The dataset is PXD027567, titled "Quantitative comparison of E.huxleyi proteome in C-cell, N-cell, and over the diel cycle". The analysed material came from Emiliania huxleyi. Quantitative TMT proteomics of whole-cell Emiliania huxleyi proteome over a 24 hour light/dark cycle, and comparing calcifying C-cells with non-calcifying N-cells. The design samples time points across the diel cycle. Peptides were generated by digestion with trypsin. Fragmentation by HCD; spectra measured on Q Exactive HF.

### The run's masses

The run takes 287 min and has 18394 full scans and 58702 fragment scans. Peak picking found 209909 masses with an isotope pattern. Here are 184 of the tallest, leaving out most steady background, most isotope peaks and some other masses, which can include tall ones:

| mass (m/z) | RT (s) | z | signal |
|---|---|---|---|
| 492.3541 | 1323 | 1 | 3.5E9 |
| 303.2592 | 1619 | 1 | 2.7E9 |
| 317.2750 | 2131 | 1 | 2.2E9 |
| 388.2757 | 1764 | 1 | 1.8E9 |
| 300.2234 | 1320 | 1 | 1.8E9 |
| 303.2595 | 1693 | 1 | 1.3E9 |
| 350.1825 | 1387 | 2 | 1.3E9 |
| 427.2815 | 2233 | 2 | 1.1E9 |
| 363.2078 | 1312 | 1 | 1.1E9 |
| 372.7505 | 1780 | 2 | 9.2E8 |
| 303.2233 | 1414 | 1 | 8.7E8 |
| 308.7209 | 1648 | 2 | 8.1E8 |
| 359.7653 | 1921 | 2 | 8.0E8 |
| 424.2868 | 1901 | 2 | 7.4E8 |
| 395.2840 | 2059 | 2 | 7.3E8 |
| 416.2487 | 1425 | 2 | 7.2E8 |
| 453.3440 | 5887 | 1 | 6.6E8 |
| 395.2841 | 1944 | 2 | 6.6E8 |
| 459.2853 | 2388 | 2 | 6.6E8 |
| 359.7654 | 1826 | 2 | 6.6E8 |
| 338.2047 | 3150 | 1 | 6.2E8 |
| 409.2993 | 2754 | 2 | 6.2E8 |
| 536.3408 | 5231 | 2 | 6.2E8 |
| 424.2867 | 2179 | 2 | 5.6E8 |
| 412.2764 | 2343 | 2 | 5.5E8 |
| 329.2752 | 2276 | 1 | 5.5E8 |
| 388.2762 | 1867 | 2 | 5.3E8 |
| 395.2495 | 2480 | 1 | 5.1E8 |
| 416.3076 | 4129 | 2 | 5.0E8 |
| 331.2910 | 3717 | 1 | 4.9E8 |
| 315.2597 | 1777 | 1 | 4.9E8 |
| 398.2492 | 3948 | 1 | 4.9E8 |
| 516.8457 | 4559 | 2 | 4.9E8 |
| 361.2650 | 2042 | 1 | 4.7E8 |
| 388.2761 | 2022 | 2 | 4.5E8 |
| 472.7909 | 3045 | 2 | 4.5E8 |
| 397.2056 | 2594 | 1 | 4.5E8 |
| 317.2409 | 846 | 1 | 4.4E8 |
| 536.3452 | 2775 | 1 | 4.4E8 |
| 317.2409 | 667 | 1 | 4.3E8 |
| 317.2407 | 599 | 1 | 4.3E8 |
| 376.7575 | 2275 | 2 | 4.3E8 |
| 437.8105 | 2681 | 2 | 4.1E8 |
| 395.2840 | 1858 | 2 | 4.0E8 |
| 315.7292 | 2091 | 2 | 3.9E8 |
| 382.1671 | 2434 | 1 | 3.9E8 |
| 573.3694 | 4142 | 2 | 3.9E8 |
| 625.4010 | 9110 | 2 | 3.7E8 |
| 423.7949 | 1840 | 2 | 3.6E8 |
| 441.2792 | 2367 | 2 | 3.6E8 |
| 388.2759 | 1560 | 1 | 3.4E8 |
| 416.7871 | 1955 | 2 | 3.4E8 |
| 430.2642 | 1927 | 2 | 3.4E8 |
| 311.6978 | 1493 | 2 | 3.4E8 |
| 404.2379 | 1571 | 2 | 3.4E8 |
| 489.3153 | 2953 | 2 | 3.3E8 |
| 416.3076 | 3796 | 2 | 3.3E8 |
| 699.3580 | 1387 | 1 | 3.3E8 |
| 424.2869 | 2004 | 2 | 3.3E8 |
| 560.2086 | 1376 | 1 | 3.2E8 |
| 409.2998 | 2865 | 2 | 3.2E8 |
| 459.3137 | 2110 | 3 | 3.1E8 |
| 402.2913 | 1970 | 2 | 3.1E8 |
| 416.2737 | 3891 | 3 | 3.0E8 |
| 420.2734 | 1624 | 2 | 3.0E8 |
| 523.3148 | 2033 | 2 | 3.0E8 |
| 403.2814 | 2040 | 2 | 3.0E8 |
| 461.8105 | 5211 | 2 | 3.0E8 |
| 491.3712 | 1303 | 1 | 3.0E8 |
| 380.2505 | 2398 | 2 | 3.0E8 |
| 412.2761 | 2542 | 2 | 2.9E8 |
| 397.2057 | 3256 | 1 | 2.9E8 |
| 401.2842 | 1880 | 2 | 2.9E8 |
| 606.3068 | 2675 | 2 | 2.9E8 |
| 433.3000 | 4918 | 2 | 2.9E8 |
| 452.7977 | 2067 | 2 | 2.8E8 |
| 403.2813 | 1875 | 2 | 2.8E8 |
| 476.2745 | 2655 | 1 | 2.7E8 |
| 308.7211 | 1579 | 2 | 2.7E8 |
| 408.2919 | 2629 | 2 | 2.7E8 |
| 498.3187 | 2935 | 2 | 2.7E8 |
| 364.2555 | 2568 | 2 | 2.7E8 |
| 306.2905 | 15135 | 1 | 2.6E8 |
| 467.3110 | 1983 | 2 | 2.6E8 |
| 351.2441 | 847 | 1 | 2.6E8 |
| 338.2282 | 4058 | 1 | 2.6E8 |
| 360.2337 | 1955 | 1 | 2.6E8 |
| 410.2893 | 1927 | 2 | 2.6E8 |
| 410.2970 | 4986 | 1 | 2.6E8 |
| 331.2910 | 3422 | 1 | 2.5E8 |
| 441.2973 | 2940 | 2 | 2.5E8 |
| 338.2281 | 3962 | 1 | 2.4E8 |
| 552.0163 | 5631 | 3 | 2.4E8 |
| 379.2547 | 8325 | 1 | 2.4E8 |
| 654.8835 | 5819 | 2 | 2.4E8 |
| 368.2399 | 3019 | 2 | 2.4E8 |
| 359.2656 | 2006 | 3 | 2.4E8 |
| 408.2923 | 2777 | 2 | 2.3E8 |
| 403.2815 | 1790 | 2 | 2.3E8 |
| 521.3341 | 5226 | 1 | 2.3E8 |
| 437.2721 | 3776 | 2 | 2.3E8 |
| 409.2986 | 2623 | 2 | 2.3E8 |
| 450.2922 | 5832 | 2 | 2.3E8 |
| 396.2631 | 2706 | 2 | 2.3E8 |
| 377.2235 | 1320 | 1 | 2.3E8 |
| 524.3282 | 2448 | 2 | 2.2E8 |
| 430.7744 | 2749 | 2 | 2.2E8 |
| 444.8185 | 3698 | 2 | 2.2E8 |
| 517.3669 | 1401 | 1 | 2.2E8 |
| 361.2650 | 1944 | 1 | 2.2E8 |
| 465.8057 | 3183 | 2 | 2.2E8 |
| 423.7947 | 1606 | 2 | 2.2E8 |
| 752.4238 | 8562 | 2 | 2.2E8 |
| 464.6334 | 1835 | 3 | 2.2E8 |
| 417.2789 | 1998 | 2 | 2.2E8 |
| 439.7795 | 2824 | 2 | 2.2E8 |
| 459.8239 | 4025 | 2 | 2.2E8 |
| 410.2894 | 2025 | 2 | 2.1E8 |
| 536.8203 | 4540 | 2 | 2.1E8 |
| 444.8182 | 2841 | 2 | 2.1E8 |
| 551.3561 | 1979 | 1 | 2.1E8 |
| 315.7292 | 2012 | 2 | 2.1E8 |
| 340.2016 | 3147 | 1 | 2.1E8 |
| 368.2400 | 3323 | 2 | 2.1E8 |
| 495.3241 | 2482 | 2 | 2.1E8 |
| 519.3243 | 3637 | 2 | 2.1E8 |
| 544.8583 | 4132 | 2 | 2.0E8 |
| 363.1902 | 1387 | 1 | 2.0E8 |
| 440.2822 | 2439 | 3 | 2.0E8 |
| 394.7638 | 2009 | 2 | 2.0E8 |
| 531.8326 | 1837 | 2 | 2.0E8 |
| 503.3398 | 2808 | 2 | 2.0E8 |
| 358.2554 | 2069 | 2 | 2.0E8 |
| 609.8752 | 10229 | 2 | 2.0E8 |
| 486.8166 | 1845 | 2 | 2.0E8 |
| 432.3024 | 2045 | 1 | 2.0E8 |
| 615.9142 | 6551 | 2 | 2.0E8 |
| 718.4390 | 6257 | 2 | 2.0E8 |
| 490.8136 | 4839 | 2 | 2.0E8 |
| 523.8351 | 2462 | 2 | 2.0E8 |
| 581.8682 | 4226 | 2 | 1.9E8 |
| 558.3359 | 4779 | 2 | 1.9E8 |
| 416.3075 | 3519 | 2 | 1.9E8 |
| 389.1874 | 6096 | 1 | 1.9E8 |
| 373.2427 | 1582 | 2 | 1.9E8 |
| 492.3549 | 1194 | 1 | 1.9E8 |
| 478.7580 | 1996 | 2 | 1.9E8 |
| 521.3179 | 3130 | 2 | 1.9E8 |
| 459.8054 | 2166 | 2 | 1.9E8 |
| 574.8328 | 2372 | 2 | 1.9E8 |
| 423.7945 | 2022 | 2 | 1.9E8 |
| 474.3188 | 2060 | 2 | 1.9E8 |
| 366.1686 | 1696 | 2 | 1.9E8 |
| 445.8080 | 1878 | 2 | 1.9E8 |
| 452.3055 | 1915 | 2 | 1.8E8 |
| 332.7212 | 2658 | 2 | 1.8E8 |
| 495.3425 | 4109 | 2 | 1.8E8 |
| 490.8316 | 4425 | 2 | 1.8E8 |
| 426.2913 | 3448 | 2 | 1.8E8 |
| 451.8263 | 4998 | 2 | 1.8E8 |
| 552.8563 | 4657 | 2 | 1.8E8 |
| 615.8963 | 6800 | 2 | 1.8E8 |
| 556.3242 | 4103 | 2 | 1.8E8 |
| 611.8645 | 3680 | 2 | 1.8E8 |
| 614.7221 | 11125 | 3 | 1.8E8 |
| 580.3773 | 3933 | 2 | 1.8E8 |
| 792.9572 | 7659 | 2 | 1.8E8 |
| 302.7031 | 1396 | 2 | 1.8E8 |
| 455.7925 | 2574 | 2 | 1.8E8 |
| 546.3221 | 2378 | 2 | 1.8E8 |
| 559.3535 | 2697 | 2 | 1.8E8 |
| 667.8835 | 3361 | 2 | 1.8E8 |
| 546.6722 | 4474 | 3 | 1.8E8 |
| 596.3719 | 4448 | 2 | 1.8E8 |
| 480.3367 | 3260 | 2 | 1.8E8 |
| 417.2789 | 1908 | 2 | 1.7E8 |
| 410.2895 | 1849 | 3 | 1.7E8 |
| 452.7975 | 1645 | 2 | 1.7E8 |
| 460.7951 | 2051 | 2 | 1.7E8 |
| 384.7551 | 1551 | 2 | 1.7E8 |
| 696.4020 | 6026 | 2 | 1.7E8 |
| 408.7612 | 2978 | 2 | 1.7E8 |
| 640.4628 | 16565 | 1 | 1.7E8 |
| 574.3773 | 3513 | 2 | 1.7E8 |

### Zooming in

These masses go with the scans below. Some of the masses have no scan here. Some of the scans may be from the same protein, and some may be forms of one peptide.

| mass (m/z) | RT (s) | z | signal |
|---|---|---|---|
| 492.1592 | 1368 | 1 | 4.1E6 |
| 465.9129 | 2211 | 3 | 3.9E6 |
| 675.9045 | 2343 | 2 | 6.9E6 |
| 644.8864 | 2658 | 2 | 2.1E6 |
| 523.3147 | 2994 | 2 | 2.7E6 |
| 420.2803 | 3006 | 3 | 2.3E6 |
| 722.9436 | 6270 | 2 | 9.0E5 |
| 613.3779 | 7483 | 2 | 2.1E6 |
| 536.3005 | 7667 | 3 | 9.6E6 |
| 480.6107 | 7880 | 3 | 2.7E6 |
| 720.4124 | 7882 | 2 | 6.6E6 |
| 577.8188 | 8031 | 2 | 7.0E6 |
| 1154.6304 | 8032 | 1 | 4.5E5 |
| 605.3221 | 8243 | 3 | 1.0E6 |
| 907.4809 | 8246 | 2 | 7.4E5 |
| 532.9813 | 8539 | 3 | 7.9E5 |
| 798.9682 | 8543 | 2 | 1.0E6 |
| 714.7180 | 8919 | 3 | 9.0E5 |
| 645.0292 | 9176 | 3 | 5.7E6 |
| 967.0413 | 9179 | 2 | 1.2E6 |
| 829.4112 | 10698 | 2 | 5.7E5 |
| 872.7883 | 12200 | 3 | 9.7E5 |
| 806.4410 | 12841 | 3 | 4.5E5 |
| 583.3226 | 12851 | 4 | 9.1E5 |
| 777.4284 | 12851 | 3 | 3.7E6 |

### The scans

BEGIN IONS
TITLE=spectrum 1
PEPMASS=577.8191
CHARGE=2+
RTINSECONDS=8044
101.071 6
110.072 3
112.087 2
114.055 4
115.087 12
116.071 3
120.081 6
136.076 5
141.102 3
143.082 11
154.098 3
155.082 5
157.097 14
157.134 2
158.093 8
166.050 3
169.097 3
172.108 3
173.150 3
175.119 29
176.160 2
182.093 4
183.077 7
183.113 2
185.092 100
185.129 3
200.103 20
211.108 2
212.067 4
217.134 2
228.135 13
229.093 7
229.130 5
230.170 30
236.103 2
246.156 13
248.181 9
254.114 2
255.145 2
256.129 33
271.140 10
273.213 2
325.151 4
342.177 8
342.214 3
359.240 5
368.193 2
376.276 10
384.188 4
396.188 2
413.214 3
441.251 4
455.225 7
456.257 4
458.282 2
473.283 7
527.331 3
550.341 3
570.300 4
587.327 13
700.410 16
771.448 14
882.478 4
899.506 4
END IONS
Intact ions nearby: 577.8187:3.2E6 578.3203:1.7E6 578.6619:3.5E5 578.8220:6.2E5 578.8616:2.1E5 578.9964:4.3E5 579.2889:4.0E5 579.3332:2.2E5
Peak identities: imm Q = 101.071, imm R-NH3 = 112.087, b_1 = 114.055, internal-AA-CO = 115.087, internal-AA = 143.082, a_2 = 157.097, internal-AL-CO = 157.134, y_1-NH3 = 158.093, internal-AQ-CO = 172.108, y_1 = 175.119, b_2 = 185.092, internal-AL = 185.129, internal-AQ = 200.103, a_3 = 228.135, internal-NN = 229.093, y_2-NH3 = 229.130, y_2 = 246.156, b_3 = 256.129, internal-AAQ = 271.140, internal-LNN = 342.177, y_3-NH3 = 342.214, y_3 = 359.240, b_4 = 384.188, internal-ALNN = 413.214, b_5 = 455.225, y_4-NH3 = 456.257, y_4 = 473.283, y_5-NH3 = 570.300, y_5 = 587.327, y_6 = 700.410, y_7 = 771.448, y_8-NH3 = 882.478, y_8 = 899.506
Best match: [Acetyl]-AAAQALNNLAR (confidence 99%)
Protein: Prohibitin (EMIHUDRAFT_63063, R1FPT0)

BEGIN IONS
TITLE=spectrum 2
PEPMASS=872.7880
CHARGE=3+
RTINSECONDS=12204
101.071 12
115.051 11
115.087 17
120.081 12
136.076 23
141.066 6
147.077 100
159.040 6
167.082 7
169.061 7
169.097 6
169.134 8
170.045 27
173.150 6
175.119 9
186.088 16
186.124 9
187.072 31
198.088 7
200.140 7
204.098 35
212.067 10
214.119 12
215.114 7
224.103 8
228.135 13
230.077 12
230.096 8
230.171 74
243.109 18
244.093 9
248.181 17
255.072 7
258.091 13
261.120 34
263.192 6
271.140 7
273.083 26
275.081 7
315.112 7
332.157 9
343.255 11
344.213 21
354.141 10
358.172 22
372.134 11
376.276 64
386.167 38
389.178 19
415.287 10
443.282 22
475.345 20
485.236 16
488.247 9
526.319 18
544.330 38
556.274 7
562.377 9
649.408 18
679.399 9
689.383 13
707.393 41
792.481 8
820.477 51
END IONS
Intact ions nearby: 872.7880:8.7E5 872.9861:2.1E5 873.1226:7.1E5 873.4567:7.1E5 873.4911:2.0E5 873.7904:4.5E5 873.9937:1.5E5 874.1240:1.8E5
Peak identities: imm Q = 101.071, internal-GG = 115.051, imm Y = 136.076, y_1 = 147.077, y_2-H2O = 186.088, internal-NV-CO = 186.124, y_2-NH3 = 187.072, internal-NL-CO = 200.140, y_2 = 204.098, internal-NV = 214.119, internal-NL = 228.135, internal-PC[Carbamidomethyl]-CO = 230.096, cleaved tag = 230.171, y_3-H2O = 243.109, y_3-NH3 = 244.093, internal-PC[Carbamidomethyl] = 258.091, y_3 = 261.120, internal-NVG = 271.140, internal-C[Carbamidomethyl]GG = 275.081, internal-PC[Carbamidomethyl]G = 315.112, y_4 = 332.157, b_1 = 344.213, internal-PC[Carbamidomethyl]GG = 372.134, y_5 = 389.178, a_2 = 415.287, b_2 = 443.282, y_6 = 488.247, b_3-H2O = 526.319, b_3 = 544.330, a_4 = 679.399, b_4-H2O = 689.383, b_4 = 707.393, a_5 = 792.481, b_5 = 820.477
Best match: [TMT6plex]-NVTYLPC[Carbamidomethyl]GGAGGGQNLLLNVGAGGQ (confidence 90%)
Protein: Prohibitin (EMIHUDRAFT_63063, R1FPT0)

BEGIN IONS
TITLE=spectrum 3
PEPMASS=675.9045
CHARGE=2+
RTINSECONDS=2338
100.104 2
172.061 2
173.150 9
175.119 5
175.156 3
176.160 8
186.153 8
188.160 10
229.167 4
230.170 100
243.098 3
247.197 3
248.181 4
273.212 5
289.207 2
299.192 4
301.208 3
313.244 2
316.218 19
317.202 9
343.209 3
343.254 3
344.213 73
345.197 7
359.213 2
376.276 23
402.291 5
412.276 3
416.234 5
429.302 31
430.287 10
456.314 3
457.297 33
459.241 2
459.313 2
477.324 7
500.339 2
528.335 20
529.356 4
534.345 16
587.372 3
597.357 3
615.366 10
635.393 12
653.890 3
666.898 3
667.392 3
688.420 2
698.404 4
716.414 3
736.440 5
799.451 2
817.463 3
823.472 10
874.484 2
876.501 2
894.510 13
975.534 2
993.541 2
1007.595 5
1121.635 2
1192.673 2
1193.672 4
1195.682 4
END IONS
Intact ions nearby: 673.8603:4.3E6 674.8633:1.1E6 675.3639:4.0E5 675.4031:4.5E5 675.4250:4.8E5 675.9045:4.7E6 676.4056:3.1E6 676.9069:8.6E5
Peak identities: cleaved tag = 230.170, a_1 = 316.218, b_1 = 344.213, y_1 = 376.276, a_2 = 429.302, b_2 = 457.297, y_2-H2O = 459.313, y_2 = 477.324, a_3 = 500.339, b_3 = 528.335, y_3 = 534.345, a_4 = 587.372, b_4-H2O = 597.357, b_4 = 615.366, y_4 = 635.393, p-H2O++ = 666.898, p-NH3++ = 667.392, a_5 = 688.420, b_5-H2O = 698.404, b_5 = 716.414, y_5 = 736.440, b_6-H2O = 799.451, b_6 = 817.463, y_6 = 823.472, b_7 = 874.484, y_7-H2O = 876.501, y_7 = 894.510, b_8 = 975.534, y_8 = 1007.595
Best match: [TMT6plex]-NIASTTGTK[TMT6plex] (confidence 99%)
Protein: Prohibitin (EMIHUDRAFT_63063, R1FPT0)

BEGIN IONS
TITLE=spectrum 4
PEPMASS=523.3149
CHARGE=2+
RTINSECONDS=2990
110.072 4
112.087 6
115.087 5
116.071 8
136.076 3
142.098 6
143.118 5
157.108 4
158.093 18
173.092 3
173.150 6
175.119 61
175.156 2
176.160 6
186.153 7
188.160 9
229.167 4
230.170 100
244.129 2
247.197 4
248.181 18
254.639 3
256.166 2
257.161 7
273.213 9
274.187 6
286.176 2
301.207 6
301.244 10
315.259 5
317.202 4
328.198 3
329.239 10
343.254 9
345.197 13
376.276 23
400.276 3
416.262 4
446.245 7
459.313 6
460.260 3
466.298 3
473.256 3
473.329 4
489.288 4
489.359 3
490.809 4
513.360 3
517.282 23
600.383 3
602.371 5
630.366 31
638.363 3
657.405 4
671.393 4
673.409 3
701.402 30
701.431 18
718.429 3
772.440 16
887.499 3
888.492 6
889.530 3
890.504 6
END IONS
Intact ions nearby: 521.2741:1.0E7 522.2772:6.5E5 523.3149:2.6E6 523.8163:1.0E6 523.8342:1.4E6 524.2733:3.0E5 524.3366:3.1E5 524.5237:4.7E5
Peak identities: imm R-NH3 = 112.087, y_1-H2O = 157.108, y_1-NH3 = 158.093, internal-TA = 173.092, y_1 = 175.119, cleaved tag = 230.170, internal-ALA = 256.166, y_2-NH3 = 257.161, y_2 = 274.187, internal-TAL = 286.176, a_1 = 317.202, y_3-NH3 = 328.198, b_1 = 345.197, y_4 = 416.262, b_2 = 446.245, a_3 = 489.288, b_3 = 517.282, y_6 = 600.383, a_4 = 602.371, b_4 = 630.366, a_5 = 673.409, b_5 = 701.402, y_7 = 701.431, b_6 = 772.440
Best match: [TMT6plex]-DTALAAVR (confidence 99%)
Protein: glutamate-5-semialdehyde dehydrogenase (EMIHUDRAFT_456543, R1FBD3)

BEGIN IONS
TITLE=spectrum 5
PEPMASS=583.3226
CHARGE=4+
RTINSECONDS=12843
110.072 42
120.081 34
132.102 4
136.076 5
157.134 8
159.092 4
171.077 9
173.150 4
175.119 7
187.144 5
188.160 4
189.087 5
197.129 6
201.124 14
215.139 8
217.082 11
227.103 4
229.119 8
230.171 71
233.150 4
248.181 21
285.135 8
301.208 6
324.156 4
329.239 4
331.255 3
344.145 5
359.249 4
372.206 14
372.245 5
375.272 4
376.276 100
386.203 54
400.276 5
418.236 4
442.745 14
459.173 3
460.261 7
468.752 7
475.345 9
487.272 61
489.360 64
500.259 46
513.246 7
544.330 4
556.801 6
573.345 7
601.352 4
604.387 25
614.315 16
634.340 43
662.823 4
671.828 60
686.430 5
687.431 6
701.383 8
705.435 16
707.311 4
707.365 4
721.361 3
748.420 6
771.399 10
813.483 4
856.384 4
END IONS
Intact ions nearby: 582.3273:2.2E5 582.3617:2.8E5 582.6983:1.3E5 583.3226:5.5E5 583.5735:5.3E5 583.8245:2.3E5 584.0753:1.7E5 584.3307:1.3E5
Peak identities: imm H = 110.072, imm F = 120.081, internal-IT-CO = 187.144, internal-TD-CO = 189.087, internal-IT-H2O = 197.129, internal-ID-CO = 201.124, internal-IT = 215.139, internal-TD = 217.082, internal-ID = 229.119, cleaved tag = 230.171, internal-FH = 285.135, b_1 = 301.208, internal-DLD = 344.145, y_1-NH3 = 359.249, b_2 = 372.245, y_1 = 376.276, b_5++ = 386.203, b_6++ = 442.745, internal-DLDD = 459.173, b_3 = 487.272, y_2 = 489.360, b_7++ = 500.259, internal-DFHI = 513.246, b_8++ = 556.801, y_3 = 604.387, b_9++ = 614.315, b_4 = 634.340, b_10-H2O++ = 662.823, b_10++ = 671.828, y_4-H2O = 687.431, y_4 = 705.435, b_11++ = 721.361, b_5 = 771.399
Best match: [TMT6plex]-AADFHIDLDDVAITDLK[TMT6plex] (confidence 99%)
Protein: Prohibitin (EMIHUDRAFT_63063, R1FPT0)

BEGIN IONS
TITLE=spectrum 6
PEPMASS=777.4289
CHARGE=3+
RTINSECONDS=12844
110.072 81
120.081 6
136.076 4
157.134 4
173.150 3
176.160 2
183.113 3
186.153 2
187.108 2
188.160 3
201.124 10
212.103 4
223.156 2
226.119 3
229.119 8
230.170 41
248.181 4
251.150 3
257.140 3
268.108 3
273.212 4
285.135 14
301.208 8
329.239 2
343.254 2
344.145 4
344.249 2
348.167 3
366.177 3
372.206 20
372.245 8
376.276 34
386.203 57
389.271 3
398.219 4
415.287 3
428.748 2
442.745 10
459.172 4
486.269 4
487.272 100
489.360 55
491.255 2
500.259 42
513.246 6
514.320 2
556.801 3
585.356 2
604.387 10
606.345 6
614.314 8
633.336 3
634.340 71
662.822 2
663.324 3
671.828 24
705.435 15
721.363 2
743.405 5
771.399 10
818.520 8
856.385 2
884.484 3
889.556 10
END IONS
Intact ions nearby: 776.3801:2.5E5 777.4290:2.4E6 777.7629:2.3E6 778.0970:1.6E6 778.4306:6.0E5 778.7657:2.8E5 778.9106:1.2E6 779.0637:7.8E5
The same neutral mass as scan 5, at another charge and at about the same time. The peaks in common include that scan's b_8++, b_9++, b_10++, b_11++, y_1, y_2, y_3 and y_4.
Peak identities: imm H = 110.072, imm F = 120.081, internal-ID-CO = 201.124, internal-HI-CO = 223.156, internal-ID = 229.119, cleaved tag = 230.170, internal-HI = 251.150, internal-FH-CO = 257.140, a_1 = 273.212, internal-FH = 285.135, b_1 = 301.208, internal-DLD = 344.145, a_2 = 344.249, internal-HID = 366.177, b_2 = 372.245, y_1 = 376.276, b_5++ = 386.203, internal-FHI = 398.219, b_6++ = 442.745, internal-DLDD = 459.172, b_3 = 487.272, y_2 = 489.360, b_7-H2O++ = 491.255, b_7++ = 500.259, internal-DFHI = 513.246, b_8++ = 556.801, y_3 = 604.387, a_4 = 606.345, b_9++ = 614.314, b_4 = 634.340, b_10-H2O++ = 662.822, b_10-H2O++ 13C = 663.324, b_10++ = 671.828, y_4 = 705.435, b_11++ = 721.363, a_5 = 743.405, b_5 = 771.399, y_5 = 818.520, b_6 = 884.484, y_6 = 889.556
Best match: [TMT6plex]-AADFHIDLDDVAITDLK[TMT6plex] (confidence 99%)
Protein: Prohibitin (EMIHUDRAFT_63063, R1FPT0)

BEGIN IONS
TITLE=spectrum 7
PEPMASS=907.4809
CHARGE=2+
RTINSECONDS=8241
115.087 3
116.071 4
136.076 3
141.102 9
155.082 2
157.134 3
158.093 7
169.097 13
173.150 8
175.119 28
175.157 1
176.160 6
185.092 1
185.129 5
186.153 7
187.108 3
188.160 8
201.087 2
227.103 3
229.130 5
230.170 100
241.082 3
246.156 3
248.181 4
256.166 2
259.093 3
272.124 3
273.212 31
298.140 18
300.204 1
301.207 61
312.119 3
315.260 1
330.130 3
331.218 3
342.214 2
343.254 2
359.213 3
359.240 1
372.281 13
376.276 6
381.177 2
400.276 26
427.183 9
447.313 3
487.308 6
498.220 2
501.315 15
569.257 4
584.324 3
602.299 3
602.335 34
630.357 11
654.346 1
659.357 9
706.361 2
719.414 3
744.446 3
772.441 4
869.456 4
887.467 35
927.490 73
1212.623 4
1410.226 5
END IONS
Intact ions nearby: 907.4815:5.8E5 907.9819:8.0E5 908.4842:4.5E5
Peak identities: internal-PA-CO = 141.102, internal-AL-CO = 157.134, y_1-NH3 = 158.093, internal-PA = 169.097, y_1 = 175.119, internal-AL = 185.129, internal-VS = 187.108, internal-AE = 201.087, y_2-NH3 = 229.130, cleaved tag = 230.170, internal-EE-H2O = 241.082, y_2 = 246.156, internal-AAL = 256.166, internal-EE = 259.093, internal-EAA = 272.124, a_1 = 273.212, internal-PAE = 298.140, b_1 = 301.207, internal-AEE-H2O = 312.119, internal-AEE = 330.130, y_3-NH3 = 342.214, y_3 = 359.240, a_2 = 372.281, b_2 = 400.276, internal-PAEE = 427.183, b_3 = 487.308, internal-PAEEA = 498.220, y_5 = 501.315, internal-PAEEAA = 569.257, b_4-H2O = 584.324, b_4 = 602.335, y_6 = 630.357, b_5 = 659.357, a_6 = 744.446, b_6 = 772.441, b_7-H2O = 869.456, b_7 = 887.467, y_9 = 927.490, y_12 = 1212.623
Best match: [TMT6plex]-AVSDGLDPAEEAALAR (confidence 99%)
Protein: Uncharacterized protein (EMIHUDRAFT_471682, R1F2L8)

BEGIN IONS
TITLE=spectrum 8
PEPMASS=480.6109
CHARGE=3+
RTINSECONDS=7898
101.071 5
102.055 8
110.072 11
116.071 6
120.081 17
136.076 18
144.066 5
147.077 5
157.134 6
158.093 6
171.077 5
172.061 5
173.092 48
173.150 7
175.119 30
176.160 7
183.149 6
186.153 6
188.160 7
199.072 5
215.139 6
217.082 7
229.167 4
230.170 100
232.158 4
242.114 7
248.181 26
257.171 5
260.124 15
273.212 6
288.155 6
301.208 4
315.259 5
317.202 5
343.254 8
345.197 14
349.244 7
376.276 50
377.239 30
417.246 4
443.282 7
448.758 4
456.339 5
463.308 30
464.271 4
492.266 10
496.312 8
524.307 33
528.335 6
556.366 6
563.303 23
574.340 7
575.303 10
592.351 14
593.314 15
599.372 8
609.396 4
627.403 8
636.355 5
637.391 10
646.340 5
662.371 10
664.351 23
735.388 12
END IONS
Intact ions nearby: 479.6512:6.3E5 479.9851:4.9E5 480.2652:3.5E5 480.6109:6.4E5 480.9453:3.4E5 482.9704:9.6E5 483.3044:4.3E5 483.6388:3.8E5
Peak identities: imm E = 102.055, imm F = 120.081, cleaved tag = 230.170, y_2++ = 232.158, a_1 = 317.202, b_1 = 345.197, y_1 = 376.276, y_2 = 463.308, a_2 = 464.271, b_2 = 492.266, y_3-H2O = 574.340, b_3-H2O = 575.303, y_3 = 592.351, b_3 = 593.314, a_4 = 636.355, b_4-H2O = 646.340, b_4 = 664.351, b_5 = 735.388
Best match: [TMT6plex]-DFTAAIESK[TMT6plex] (confidence 99%)
Protein: Prohibitin (EMIHUDRAFT_63063, R1FPT0)

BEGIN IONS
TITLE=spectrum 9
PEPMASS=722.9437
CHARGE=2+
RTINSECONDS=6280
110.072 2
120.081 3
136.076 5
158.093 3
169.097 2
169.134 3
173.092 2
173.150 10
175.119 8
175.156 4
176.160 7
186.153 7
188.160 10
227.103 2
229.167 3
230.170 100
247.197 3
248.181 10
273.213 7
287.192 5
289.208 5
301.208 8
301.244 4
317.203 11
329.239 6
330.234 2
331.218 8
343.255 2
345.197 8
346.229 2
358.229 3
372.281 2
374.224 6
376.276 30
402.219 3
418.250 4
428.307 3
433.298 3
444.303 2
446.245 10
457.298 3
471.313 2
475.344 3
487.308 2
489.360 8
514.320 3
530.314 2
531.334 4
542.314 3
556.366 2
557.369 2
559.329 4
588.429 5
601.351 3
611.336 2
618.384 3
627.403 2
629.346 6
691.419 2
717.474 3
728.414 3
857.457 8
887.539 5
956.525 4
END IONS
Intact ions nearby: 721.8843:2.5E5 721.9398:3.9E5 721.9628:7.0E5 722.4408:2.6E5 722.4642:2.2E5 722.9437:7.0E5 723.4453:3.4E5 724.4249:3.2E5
Peak identities: cleaved tag = 230.170, a_1 = 289.208, b_1 = 317.203, a_2 = 346.229, b_2 = 374.224, y_1 = 376.276, y_2 = 489.360, a_4 = 514.320, b_4 = 542.314, y_3 = 588.429, a_5 = 601.351, b_5-H2O = 611.336, b_5 = 629.346, y_4 = 717.474, b_6 = 728.414, b_7 = 857.457, b_8 = 956.525
Best match: [TMT6plex]-SGPASVEVLK[TMT6plex] (confidence 99%)
Protein: Uncharacterized protein (EHUX00137_LOCUS40024, A0A7S3TM63)

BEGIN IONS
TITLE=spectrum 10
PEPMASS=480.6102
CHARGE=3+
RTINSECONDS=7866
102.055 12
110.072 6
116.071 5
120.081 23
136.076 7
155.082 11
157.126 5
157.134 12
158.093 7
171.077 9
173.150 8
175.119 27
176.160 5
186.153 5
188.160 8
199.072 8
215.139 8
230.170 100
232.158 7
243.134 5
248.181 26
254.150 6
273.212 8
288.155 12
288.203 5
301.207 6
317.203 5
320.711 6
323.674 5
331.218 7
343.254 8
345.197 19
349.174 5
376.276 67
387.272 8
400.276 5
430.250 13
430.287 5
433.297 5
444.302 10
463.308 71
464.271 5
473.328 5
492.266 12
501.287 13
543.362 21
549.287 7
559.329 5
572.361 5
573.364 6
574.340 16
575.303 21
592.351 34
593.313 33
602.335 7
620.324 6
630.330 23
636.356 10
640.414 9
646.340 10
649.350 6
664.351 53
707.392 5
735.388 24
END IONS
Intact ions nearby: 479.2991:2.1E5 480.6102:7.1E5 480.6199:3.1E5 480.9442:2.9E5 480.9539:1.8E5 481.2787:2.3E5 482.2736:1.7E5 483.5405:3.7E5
Same precursor as scan 8. Shared peaks include that scan's b_2, b_3, b_4, b_5, y_1, y_2, y_2++ and y_3.
Peak identities: imm E = 102.055, imm F = 120.081, internal-IE-CO = 215.139, cleaved tag = 230.170, y_2++ = 232.158, internal-IE = 243.134, a_1 = 317.203, b_1 = 345.197, y_1 = 376.276, y_2 = 463.308, a_2 = 464.271, b_2 = 492.266, y_3-H2O = 574.340, b_3-H2O = 575.303, y_3 = 592.351, b_3 = 593.313, a_4 = 636.356, b_4-H2O = 646.340, b_4 = 664.351, a_5 = 707.392, b_5 = 735.388
Best match: [TMT6plex]-DFTAAIESK[TMT6plex] (confidence 99%)
Protein: Prohibitin (EMIHUDRAFT_63063, R1FPT0)

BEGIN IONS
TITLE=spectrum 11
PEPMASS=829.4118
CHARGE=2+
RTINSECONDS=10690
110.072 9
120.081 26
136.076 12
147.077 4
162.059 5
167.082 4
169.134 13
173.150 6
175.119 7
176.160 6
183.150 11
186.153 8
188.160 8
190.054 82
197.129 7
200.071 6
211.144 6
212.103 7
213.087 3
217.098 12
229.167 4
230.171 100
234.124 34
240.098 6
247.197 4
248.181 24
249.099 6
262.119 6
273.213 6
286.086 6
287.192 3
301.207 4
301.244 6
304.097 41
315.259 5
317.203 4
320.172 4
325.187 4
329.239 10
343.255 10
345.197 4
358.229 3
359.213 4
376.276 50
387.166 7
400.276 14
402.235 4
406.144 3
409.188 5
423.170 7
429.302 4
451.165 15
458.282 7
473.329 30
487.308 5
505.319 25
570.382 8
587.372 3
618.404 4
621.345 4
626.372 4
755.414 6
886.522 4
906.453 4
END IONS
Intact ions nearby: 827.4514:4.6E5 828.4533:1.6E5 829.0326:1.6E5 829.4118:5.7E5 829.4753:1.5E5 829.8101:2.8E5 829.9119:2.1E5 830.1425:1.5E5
Peak identities: imm F = 120.081, a_1 = 162.059, b_1 = 190.054, cleaved tag = 230.171, b_2-CH4SO = 240.098, b_2-H2O = 286.086, b_2 = 304.097, internal-PNL = 325.187, y_1 = 376.276, b_3-CH4SO = 387.166, internal-NFF = 409.188, a_3 = 423.170, b_3 = 451.165, y_2-H2O = 487.308, y_2 = 505.319, y_3 = 618.404, y_6 = 886.522
Best match: [Acetyl]-M[Oxidation]NFFSSGPNLEK[TMT6plex] (confidence 99%)
Protein: Vacuolar protein sorting protein 46A (VPS46A, R1G2V4)

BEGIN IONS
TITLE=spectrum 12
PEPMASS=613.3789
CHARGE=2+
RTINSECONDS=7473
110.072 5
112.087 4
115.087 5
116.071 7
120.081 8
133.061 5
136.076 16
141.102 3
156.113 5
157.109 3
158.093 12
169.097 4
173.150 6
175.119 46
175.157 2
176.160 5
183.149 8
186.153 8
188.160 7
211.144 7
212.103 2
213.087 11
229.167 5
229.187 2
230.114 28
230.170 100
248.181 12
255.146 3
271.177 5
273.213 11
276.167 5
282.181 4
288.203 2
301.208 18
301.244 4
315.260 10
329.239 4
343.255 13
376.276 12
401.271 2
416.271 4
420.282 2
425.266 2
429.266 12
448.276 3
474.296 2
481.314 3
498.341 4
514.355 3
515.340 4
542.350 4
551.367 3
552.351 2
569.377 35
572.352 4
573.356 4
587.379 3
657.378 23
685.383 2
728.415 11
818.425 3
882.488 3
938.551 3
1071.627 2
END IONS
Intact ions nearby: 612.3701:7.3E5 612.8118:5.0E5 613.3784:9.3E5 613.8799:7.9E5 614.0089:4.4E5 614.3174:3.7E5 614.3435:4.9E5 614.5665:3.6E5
Peak identities: imm R-NH3 = 112.087, y_1-H2O = 157.109, y_1-NH3 = 158.093, y_1 = 175.119, cleaved tag = 230.170, y_2-NH3 = 271.177, a_1 = 273.213, internal-APL = 282.181, y_2 = 288.203, b_1 = 301.208, a_2 = 401.271, b_2 = 429.266, y_4-NH3 = 481.314, y_4 = 498.341, a_3 = 514.355, b_3 = 542.350, y_5-NH3 = 552.351, y_5 = 569.377, b_4 = 657.378, b_5 = 728.415, b_7 = 938.551
Best match: [TMT6plex]-AQLDAPLLR (confidence 99%)
Protein: glutamate-5-semialdehyde dehydrogenase (EMIHUDRAFT_456543, R1FBD3)

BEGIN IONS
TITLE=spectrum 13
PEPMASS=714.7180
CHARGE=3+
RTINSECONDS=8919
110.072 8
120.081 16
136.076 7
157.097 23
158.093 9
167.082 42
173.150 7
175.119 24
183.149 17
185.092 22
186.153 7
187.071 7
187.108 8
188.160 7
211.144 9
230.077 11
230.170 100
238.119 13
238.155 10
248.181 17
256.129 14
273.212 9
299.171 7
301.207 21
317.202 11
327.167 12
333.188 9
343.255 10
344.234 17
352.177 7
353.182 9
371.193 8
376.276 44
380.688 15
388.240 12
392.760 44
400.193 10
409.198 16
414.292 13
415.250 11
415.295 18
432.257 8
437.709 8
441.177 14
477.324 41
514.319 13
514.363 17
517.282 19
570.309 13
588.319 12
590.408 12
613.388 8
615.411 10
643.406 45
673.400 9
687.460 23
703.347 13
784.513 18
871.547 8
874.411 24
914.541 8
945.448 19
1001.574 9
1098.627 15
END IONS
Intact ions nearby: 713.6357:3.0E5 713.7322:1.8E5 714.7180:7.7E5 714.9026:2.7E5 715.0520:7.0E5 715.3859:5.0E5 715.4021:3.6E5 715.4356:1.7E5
Peak identities: y_1-NH3 = 158.093, y_1 = 175.119, internal-DGG = 230.077, cleaved tag = 230.170, internal-PSA-H2O = 238.119, internal-PSA = 256.129, internal-AVQ = 299.171, b_1 = 317.202, internal-PSAA = 327.167, y_3 = 333.188, b_2 = 388.240, y_4 = 432.257, b_3 = 517.282, b_4-H2O = 570.309, b_4 = 588.319, y_6 = 673.400, b_5 = 703.347, b_8 = 874.411, y_9 = 914.541, b_9 = 945.448, y_10 = 1001.574, y_11 = 1098.627
Best match: [TMT6plex]-SAEADGGGAVPSAAVQLVASR (confidence 99%)
Protein: glutamate-5-semialdehyde dehydrogenase (EMIHUDRAFT_456543, R1FBD3)

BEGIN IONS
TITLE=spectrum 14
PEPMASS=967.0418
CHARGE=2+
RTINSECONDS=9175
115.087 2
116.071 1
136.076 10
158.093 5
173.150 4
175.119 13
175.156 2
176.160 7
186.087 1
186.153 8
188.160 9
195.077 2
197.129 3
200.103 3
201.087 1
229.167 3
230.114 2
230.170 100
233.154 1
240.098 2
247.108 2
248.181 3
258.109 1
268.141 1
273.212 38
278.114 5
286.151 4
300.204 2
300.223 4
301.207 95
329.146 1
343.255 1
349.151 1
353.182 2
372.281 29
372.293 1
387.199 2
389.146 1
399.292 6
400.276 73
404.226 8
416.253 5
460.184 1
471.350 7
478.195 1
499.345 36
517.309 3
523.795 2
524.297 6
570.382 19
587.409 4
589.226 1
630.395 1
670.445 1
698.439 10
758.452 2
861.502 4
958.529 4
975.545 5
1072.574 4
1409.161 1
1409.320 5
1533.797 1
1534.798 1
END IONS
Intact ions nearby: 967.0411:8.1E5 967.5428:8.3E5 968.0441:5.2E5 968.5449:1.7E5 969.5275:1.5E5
Peak identities: imm Y = 136.076, y_1-NH3 = 158.093, y_1 = 175.119, internal-NA = 186.087, internal-AQ = 200.103, internal-AE = 201.087, internal-TQ = 230.114, cleaved tag = 230.170, internal-EQ-H2O = 240.098, internal-EQ = 258.109, a_1 = 273.212, internal-YN = 278.114, y_2-NH3 = 286.151, b_1 = 301.207, internal-AEQ = 329.146, internal-YNA = 349.151, a_2 = 372.281, y_3-NH3 = 387.199, b_2 = 400.276, y_3 = 404.226, a_3 = 471.350, internal-YNAE = 478.195, b_3 = 499.345, y_4 = 517.309, b_4 = 570.382, y_5 = 630.395, a_5 = 670.445, b_5 = 698.439, y_6 = 758.452, b_6 = 861.502, y_8 = 958.529, b_7 = 975.545, y_9 = 1072.574, y_13 = 1533.797, y_13 13C = 1534.798
Best match: [TMT6plex]-AVVAQYNAEQLITQR (confidence 99%)
Protein: Prohibitin (EMIHUDRAFT_63063, R1FPT0)

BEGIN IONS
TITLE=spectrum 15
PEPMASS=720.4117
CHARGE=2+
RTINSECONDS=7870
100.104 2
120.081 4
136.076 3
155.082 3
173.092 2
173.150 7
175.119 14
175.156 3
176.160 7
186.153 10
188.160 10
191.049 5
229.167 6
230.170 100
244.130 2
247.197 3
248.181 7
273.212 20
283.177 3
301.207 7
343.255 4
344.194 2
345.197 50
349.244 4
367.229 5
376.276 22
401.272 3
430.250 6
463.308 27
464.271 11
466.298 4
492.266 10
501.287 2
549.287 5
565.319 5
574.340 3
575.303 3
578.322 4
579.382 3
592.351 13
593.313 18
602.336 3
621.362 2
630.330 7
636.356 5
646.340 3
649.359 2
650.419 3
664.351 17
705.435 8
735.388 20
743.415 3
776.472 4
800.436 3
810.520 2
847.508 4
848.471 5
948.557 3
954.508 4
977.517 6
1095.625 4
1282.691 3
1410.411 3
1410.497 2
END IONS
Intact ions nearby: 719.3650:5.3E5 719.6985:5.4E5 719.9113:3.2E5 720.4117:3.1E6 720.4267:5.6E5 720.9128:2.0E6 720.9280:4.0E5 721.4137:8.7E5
The same neutral mass as scan 10, in a different charge state and at about the same time. Shared peaks include scan 10's b_1, b_2, b_3, b_4, b_5, y_1, y_2 and y_3.
Peak identities: imm F = 120.081, internal-TA-H2O = 155.082, internal-TA = 173.092, cleaved tag = 230.170, internal-TAA = 244.130, b_1 = 345.197, y_1 = 376.276, y_2 = 463.308, a_2 = 464.271, b_2 = 492.266, a_3 = 565.319, y_3-H2O = 574.340, b_3-H2O = 575.303, y_3 = 592.351, b_3 = 593.313, a_4 = 636.356, b_4-H2O = 646.340, b_4 = 664.351, y_4 = 705.435, b_5 = 735.388, y_5 = 776.472, y_6 = 847.508, b_6 = 848.471, y_7 = 948.557, b_7 = 977.517, y_8 = 1095.625
Best match: [TMT6plex]-DFTAAIESK[TMT6plex] (confidence 99%)
Protein: Prohibitin (EMIHUDRAFT_63063, R1FPT0)

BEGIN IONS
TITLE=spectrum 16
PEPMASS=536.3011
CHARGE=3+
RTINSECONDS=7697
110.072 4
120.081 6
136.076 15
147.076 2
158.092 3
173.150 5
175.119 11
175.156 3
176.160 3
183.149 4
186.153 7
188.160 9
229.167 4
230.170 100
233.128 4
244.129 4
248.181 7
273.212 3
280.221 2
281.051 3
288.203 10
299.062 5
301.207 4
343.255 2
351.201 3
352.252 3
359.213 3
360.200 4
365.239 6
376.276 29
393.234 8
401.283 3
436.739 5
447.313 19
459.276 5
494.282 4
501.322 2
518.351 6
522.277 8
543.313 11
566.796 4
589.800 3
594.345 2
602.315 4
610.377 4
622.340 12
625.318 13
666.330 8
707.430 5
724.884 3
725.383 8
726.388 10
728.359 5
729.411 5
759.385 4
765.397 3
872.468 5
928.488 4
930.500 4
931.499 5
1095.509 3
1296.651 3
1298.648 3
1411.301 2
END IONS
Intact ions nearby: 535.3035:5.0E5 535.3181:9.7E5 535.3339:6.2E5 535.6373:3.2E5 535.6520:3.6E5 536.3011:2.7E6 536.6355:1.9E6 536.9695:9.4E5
Peak identities: -
Best match: no reliable match

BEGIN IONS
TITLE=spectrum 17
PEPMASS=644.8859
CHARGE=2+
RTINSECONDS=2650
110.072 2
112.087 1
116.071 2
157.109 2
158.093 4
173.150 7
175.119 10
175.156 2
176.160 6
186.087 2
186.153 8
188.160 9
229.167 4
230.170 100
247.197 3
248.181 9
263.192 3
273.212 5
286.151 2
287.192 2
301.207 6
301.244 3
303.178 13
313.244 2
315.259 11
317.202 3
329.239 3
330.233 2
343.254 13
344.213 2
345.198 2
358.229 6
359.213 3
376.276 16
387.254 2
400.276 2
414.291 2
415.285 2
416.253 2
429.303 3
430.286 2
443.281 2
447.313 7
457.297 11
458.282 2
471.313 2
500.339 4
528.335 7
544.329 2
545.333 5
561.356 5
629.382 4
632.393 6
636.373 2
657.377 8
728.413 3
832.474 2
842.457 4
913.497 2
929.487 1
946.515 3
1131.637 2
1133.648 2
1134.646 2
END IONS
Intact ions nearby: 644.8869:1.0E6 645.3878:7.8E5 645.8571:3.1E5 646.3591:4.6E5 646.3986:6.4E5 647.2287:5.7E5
Peak identities: cleaved tag = 230.170, a_1 = 315.259, b_1 = 343.254, y_1 = 376.276, a_2 = 429.303, y_2-NH3 = 430.286, y_2 = 447.313, b_2 = 457.297, a_3 = 500.339, b_3 = 528.335, y_3-NH3 = 544.329, y_3 = 561.356, a_4 = 629.382, y_4 = 632.393, p-NH3++ = 636.373, b_4 = 657.377, b_5 = 728.413, y_6 = 832.474, b_6 = 842.457, b_7 = 913.497, y_7-NH3 = 929.487, y_7 = 946.515
Best match: [TMT6plex]-LNAEANAK[TMT6plex] (confidence 99%)
Protein: Uncharacterized protein (EMIHUDRAFT_246159, R1BY14)

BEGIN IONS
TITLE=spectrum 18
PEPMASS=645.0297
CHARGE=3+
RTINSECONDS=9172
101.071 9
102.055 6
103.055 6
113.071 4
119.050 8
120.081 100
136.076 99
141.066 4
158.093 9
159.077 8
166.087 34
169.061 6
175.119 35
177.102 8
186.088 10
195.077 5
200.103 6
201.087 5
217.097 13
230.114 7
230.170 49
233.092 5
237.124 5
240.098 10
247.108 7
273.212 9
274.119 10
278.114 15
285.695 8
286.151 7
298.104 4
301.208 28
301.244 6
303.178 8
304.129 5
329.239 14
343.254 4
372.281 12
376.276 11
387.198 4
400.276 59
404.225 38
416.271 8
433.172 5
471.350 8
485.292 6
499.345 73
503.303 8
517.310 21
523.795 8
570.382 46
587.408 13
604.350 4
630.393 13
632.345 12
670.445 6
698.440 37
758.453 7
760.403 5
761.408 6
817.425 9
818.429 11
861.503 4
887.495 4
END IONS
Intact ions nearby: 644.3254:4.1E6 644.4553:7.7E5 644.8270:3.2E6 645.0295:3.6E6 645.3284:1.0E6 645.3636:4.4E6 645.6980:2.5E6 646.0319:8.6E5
The same neutral mass as scan 14, at another charge and at about the same time. Shared peaks include scan 14's b_4, b_5, b_6, y_1, y_3, y_4, y_5 and y_6.
Peak identities: imm Q = 101.071, imm E = 102.055, imm Y = 136.076, y_1-NH3 = 158.093, y_1 = 175.119, internal-NA = 186.088, internal-AQ = 200.103, internal-AE = 201.087, internal-TQ = 230.114, cleaved tag = 230.170, a_1 = 273.212, internal-YN = 278.114, y_2-NH3 = 286.151, b_1 = 301.208, y_2 = 303.178, a_2 = 372.281, y_3-NH3 = 387.198, b_2 = 400.276, y_3 = 404.225, a_3 = 471.350, b_3 = 499.345, y_4 = 517.310, b_4 = 570.382, y_5 = 630.393, a_5 = 670.445, b_5 = 698.440, y_6 = 758.453, b_6 = 861.503, y_7 = 887.495
Best match: [TMT6plex]-AVVAQYNAEQLITQR (confidence 99%)
Protein: Prohibitin (EMIHUDRAFT_63063, R1FPT0)

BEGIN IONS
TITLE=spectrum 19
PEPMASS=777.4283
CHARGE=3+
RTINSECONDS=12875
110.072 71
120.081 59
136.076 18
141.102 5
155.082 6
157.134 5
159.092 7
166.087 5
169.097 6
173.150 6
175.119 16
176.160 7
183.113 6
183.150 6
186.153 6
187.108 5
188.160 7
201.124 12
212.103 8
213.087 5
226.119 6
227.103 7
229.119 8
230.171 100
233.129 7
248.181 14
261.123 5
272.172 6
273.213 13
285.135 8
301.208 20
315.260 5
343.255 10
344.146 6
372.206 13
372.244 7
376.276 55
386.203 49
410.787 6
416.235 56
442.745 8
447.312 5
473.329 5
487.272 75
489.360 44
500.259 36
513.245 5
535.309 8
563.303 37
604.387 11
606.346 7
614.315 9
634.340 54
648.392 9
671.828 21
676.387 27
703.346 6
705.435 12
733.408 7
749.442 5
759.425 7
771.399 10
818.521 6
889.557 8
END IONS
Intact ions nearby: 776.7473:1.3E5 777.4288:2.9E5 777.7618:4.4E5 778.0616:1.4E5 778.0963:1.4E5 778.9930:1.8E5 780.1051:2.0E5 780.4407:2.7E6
Same neutral mass as scan 5, in a different charge state. Recurring here: that scan's b_6++, b_7++, b_9++, b_10++, y_1, y_2, y_3 and y_4.
Peak identities: imm H = 110.072, imm F = 120.081, internal-ID-CO = 201.124, internal-ID = 229.119, cleaved tag = 230.171, a_1 = 273.213, internal-FH = 285.135, b_1 = 301.208, internal-DLD = 344.146, b_2 = 372.244, y_1 = 376.276, b_5++ = 386.203, b_6++ = 442.745, b_3 = 487.272, y_2 = 489.360, b_7++ = 500.259, internal-DFHI = 513.245, y_3 = 604.387, a_4 = 606.346, b_9++ = 614.315, b_4 = 634.340, b_10++ = 671.828, y_4 = 705.435, b_5 = 771.399, y_5 = 818.521, y_6 = 889.557
Best match: [TMT6plex]-AADFHIDLDDVAITDLK[TMT6plex] (confidence 99%)
Protein: Prohibitin (EMIHUDRAFT_63063, R1FPT0)

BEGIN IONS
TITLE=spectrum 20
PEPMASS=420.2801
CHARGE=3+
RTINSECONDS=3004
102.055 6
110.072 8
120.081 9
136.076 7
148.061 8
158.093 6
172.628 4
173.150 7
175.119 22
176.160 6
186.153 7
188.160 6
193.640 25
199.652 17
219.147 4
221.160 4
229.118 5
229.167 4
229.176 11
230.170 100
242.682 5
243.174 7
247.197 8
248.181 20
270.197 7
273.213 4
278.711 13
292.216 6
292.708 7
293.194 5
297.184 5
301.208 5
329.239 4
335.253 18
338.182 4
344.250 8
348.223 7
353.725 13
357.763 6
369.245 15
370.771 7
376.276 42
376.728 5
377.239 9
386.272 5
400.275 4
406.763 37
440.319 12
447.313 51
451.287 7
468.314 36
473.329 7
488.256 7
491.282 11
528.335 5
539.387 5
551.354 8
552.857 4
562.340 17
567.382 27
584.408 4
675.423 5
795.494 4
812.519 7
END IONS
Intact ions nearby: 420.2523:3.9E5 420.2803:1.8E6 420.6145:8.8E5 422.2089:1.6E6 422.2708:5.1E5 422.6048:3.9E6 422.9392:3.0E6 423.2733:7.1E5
Peak identities: b_1++ = 193.640, cleaved tag = 230.170, b_2++ = 243.174, b_3++ = 292.708, y_1 = 376.276, b_1 = 386.272, b_5++ = 406.763, y_2 = 447.313, b_2-NH3 = 468.314, y_3 = 562.340, b_3-NH3 = 567.382, b_3 = 584.408, y_4 = 675.423, b_5-NH3 = 795.494, b_5 = 812.519
Best match: [TMT6plex]-RVVLDAK[TMT6plex] (confidence 99%)
Protein: glutamate-5-semialdehyde dehydrogenase (EMIHUDRAFT_456543, R1FBD3)

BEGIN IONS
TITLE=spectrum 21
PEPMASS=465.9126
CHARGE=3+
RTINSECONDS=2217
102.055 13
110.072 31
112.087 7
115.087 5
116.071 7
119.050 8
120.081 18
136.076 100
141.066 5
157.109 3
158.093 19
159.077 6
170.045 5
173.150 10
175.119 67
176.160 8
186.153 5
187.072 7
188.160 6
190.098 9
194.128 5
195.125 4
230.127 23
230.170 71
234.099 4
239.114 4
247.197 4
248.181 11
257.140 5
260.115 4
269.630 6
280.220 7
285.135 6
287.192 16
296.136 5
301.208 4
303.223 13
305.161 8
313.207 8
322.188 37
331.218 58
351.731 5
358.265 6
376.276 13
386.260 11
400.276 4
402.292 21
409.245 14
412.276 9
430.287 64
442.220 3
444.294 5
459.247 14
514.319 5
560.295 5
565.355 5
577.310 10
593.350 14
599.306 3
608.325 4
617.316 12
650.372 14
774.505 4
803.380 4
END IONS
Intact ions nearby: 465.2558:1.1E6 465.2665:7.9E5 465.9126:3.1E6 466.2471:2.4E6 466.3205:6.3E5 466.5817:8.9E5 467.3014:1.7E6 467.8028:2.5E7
Peak identities: imm E = 102.055, imm H = 110.072, imm R-NH3 = 112.087, imm F = 120.081, imm Y = 136.076, internal-GT-H2O = 141.066, y_1-H2O = 157.109, y_1-NH3 = 158.093, internal-GT = 159.077, y_1 = 175.119, internal-GE = 187.072, y_3++ = 230.127, cleaved tag = 230.170, internal-TH = 239.114, internal-HF-CO = 257.140, internal-HF = 285.135, internal-GTH = 296.136, a_1 = 303.223, y_2-NH3 = 305.161, y_2 = 322.188, b_1 = 331.218, a_2 = 402.292, b_2-H2O = 412.276, b_2 = 430.287, y_3-NH3 = 442.220, y_3 = 459.247, y_4 = 560.295, a_3 = 565.355, b_3 = 593.350, y_5-H2O = 599.306, y_5 = 617.316, b_4 = 650.372, y_7 = 803.380
Best match: [TMT6plex]-TVYGEGTHFR (confidence 99%)
Protein: Prohibitin (EMIHUDRAFT_63063, R1FPT0)

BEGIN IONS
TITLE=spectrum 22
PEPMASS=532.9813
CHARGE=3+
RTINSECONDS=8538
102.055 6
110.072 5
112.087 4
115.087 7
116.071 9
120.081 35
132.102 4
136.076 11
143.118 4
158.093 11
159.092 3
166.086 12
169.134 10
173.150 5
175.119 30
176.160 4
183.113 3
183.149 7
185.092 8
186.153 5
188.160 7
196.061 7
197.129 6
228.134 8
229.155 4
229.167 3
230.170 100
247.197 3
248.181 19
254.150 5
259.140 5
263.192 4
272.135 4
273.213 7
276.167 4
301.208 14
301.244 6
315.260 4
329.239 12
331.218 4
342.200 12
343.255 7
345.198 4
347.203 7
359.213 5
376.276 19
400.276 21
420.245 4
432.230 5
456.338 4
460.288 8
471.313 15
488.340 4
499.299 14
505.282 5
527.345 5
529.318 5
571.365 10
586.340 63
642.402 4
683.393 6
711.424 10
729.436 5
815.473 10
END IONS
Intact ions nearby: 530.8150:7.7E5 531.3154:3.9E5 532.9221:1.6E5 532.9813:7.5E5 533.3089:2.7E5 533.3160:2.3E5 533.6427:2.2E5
Peak identities: imm R-NH3 = 112.087, y_1-NH3 = 158.093, y_1 = 175.119, internal-VGA = 228.134, cleaved tag = 230.170, internal-PVG = 254.150, y_2-NH3 = 259.140, a_1 = 273.213, y_2 = 276.167, b_1 = 301.208, y_3 = 347.203, b_2 = 400.276, y_4 = 460.288, b_3 = 471.313, b_4 = 586.340, b_5 = 683.393, y_8 = 815.473
Best match: [TMT6plex]-AVADPVGAVQLATR (confidence 99%)
Protein: glutamate-5-semialdehyde dehydrogenase (EMIHUDRAFT_456543, R1FBD3)
Probable second peptide in the scan: [TMT6plex]-ILDASVAAEPINR (3+), giving b_2 = 456.338, y_4 = 499.299, b_3 = 571.365, b_4 = 642.402, b_5 = 729.436

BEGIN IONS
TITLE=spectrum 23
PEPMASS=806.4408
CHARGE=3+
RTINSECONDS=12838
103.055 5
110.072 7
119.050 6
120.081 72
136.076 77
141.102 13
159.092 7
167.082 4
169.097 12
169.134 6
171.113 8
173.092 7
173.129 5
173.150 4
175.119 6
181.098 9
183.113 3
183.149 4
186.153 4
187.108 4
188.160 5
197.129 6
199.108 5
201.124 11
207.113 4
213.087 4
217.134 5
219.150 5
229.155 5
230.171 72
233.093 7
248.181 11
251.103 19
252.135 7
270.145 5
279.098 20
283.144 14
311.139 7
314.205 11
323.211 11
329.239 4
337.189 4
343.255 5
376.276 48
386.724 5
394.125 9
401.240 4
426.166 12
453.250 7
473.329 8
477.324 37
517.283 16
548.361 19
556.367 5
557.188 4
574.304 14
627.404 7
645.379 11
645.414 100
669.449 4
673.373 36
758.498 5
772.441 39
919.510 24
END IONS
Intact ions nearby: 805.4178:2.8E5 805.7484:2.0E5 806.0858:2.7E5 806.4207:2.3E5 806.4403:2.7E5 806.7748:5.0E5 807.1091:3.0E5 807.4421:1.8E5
Peak identities: imm F = 120.081, imm Y = 136.076, internal-PA-CO = 141.102, internal-PA = 169.097, internal-AT = 173.092, cleaved tag = 230.171, internal-YD-CO = 251.103, internal-PAT-H2O = 252.135, internal-PAT = 270.145, internal-YD = 279.098, internal-FY-CO = 283.144, internal-FY = 311.139, y_4-H2O++ = 314.205, y_4++ = 323.211, y_1 = 376.276, internal-DYD = 394.125, internal-FYD = 426.166, y_2 = 477.324, b_3 = 517.283, y_3 = 548.361, internal-YDYD = 557.188, b_4 = 574.304, y_4-H2O = 627.404, a_5 = 645.379, y_4 = 645.414, b_5 = 673.373, y_5 = 758.498, b_6 = 772.441, b_7 = 919.510
Best match: [TMT6plex]-TADGVVFYDYDLALPATK[TMT6plex] (confidence 99%)
Protein: Uncharacterized protein (EHUX00137_LOCUS40024, A0A7S3TM63)

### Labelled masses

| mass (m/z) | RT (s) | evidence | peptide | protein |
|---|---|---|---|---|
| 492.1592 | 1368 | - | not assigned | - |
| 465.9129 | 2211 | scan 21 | [TMT6plex]-TVYGEGTHFR | Prohibitin (R1FPT0) |
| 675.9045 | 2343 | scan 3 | [TMT6plex]-NIASTTGTK[TMT6plex] | Prohibitin (R1FPT0) |
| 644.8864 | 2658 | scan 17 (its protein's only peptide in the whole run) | [TMT6plex]-LNAEANAK[TMT6plex] | Uncharacterized protein (R1BY14) (rests on one peptide) |
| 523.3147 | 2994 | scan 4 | [TMT6plex]-DTALAAVR | glutamate-5-semialdehyde dehydrogenase (R1FBD3) |
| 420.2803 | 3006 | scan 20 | [TMT6plex]-RVVLDAK[TMT6plex] | glutamate-5-semialdehyde dehydrogenase (R1FBD3) |
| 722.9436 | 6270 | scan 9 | [TMT6plex]-SGPASVEVLK[TMT6plex] | Uncharacterized protein (A0A7S3TM63) |
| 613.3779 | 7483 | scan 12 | [TMT6plex]-AQLDAPLLR | glutamate-5-semialdehyde dehydrogenase (R1FBD3) |
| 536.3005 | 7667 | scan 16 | not assigned | - |
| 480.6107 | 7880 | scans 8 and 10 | [TMT6plex]-DFTAAIESK[TMT6plex] | Prohibitin (R1FPT0) |
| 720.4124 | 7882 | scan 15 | [TMT6plex]-DFTAAIESK[TMT6plex] | Prohibitin (R1FPT0) |
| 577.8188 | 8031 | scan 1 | [Acetyl]-AAAQALNNLAR | Prohibitin (R1FPT0) |
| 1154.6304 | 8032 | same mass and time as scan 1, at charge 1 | [Acetyl]-AAAQALNNLAR | Prohibitin (R1FPT0) |
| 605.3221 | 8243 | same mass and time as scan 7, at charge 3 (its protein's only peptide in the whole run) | [TMT6plex]-AVSDGLDPAEEAALAR | Uncharacterized protein (R1F2L8) (rests on one peptide) |
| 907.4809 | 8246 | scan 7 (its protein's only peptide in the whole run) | [TMT6plex]-AVSDGLDPAEEAALAR | Uncharacterized protein (R1F2L8) (rests on one peptide) |
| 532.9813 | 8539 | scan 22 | [TMT6plex]-AVADPVGAVQLATR | glutamate-5-semialdehyde dehydrogenase (R1FBD3) |
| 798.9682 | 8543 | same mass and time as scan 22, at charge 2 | [TMT6plex]-AVADPVGAVQLATR | glutamate-5-semialdehyde dehydrogenase (R1FBD3) |
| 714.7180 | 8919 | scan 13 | [TMT6plex]-SAEADGGGAVPSAAVQLVASR | glutamate-5-semialdehyde dehydrogenase (R1FBD3) |
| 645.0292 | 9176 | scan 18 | [TMT6plex]-AVVAQYNAEQLITQR | Prohibitin (R1FPT0) |
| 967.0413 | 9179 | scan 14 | [TMT6plex]-AVVAQYNAEQLITQR | Prohibitin (R1FPT0) |
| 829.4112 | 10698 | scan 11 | [Acetyl]-M[Oxidation]NFFSSGPNLEK[TMT6plex] | VPS46A |
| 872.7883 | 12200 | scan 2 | [TMT6plex]-NVTYLPC[Carbamidomethyl]GGAGGGQNLLLNVGAGGQ | Prohibitin (R1FPT0) |
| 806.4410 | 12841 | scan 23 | [TMT6plex]-TADGVVFYDYDLALPATK[TMT6plex] | Uncharacterized protein (A0A7S3TM63) |
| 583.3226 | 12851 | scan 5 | [TMT6plex]-AADFHIDLDDVAITDLK[TMT6plex] | Prohibitin (R1FPT0) |
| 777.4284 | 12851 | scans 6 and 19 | [TMT6plex]-AADFHIDLDDVAITDLK[TMT6plex] | Prohibitin (R1FPT0) |

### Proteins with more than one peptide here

- Scans 1, 2, 3, 5, 6, 8, 10, 14, 15, 18, 19 and 21: 7 peptides of Prohibitin (EMIHUDRAFT_63063, R1FPT0). These scans cover residues 2-12, 47-56, 74-82, 120-134, 149-165, 169-177 and 246-270 of its 270 residues.
- Scans 4, 12, 13, 20 and 22: 5 peptides of glutamate-5-semialdehyde dehydrogenase (EMIHUDRAFT_456543, R1FBD3). These scans cover residues 33-40, 64-72, 93-106, 181-201 and 260-266 of its 467 residues.
- Scans 9 and 23: 2 peptides of Uncharacterized protein (EHUX00137_LOCUS40024, A0A7S3TM63). These scans cover residues 102-111 and 178-195 of its 228 residues.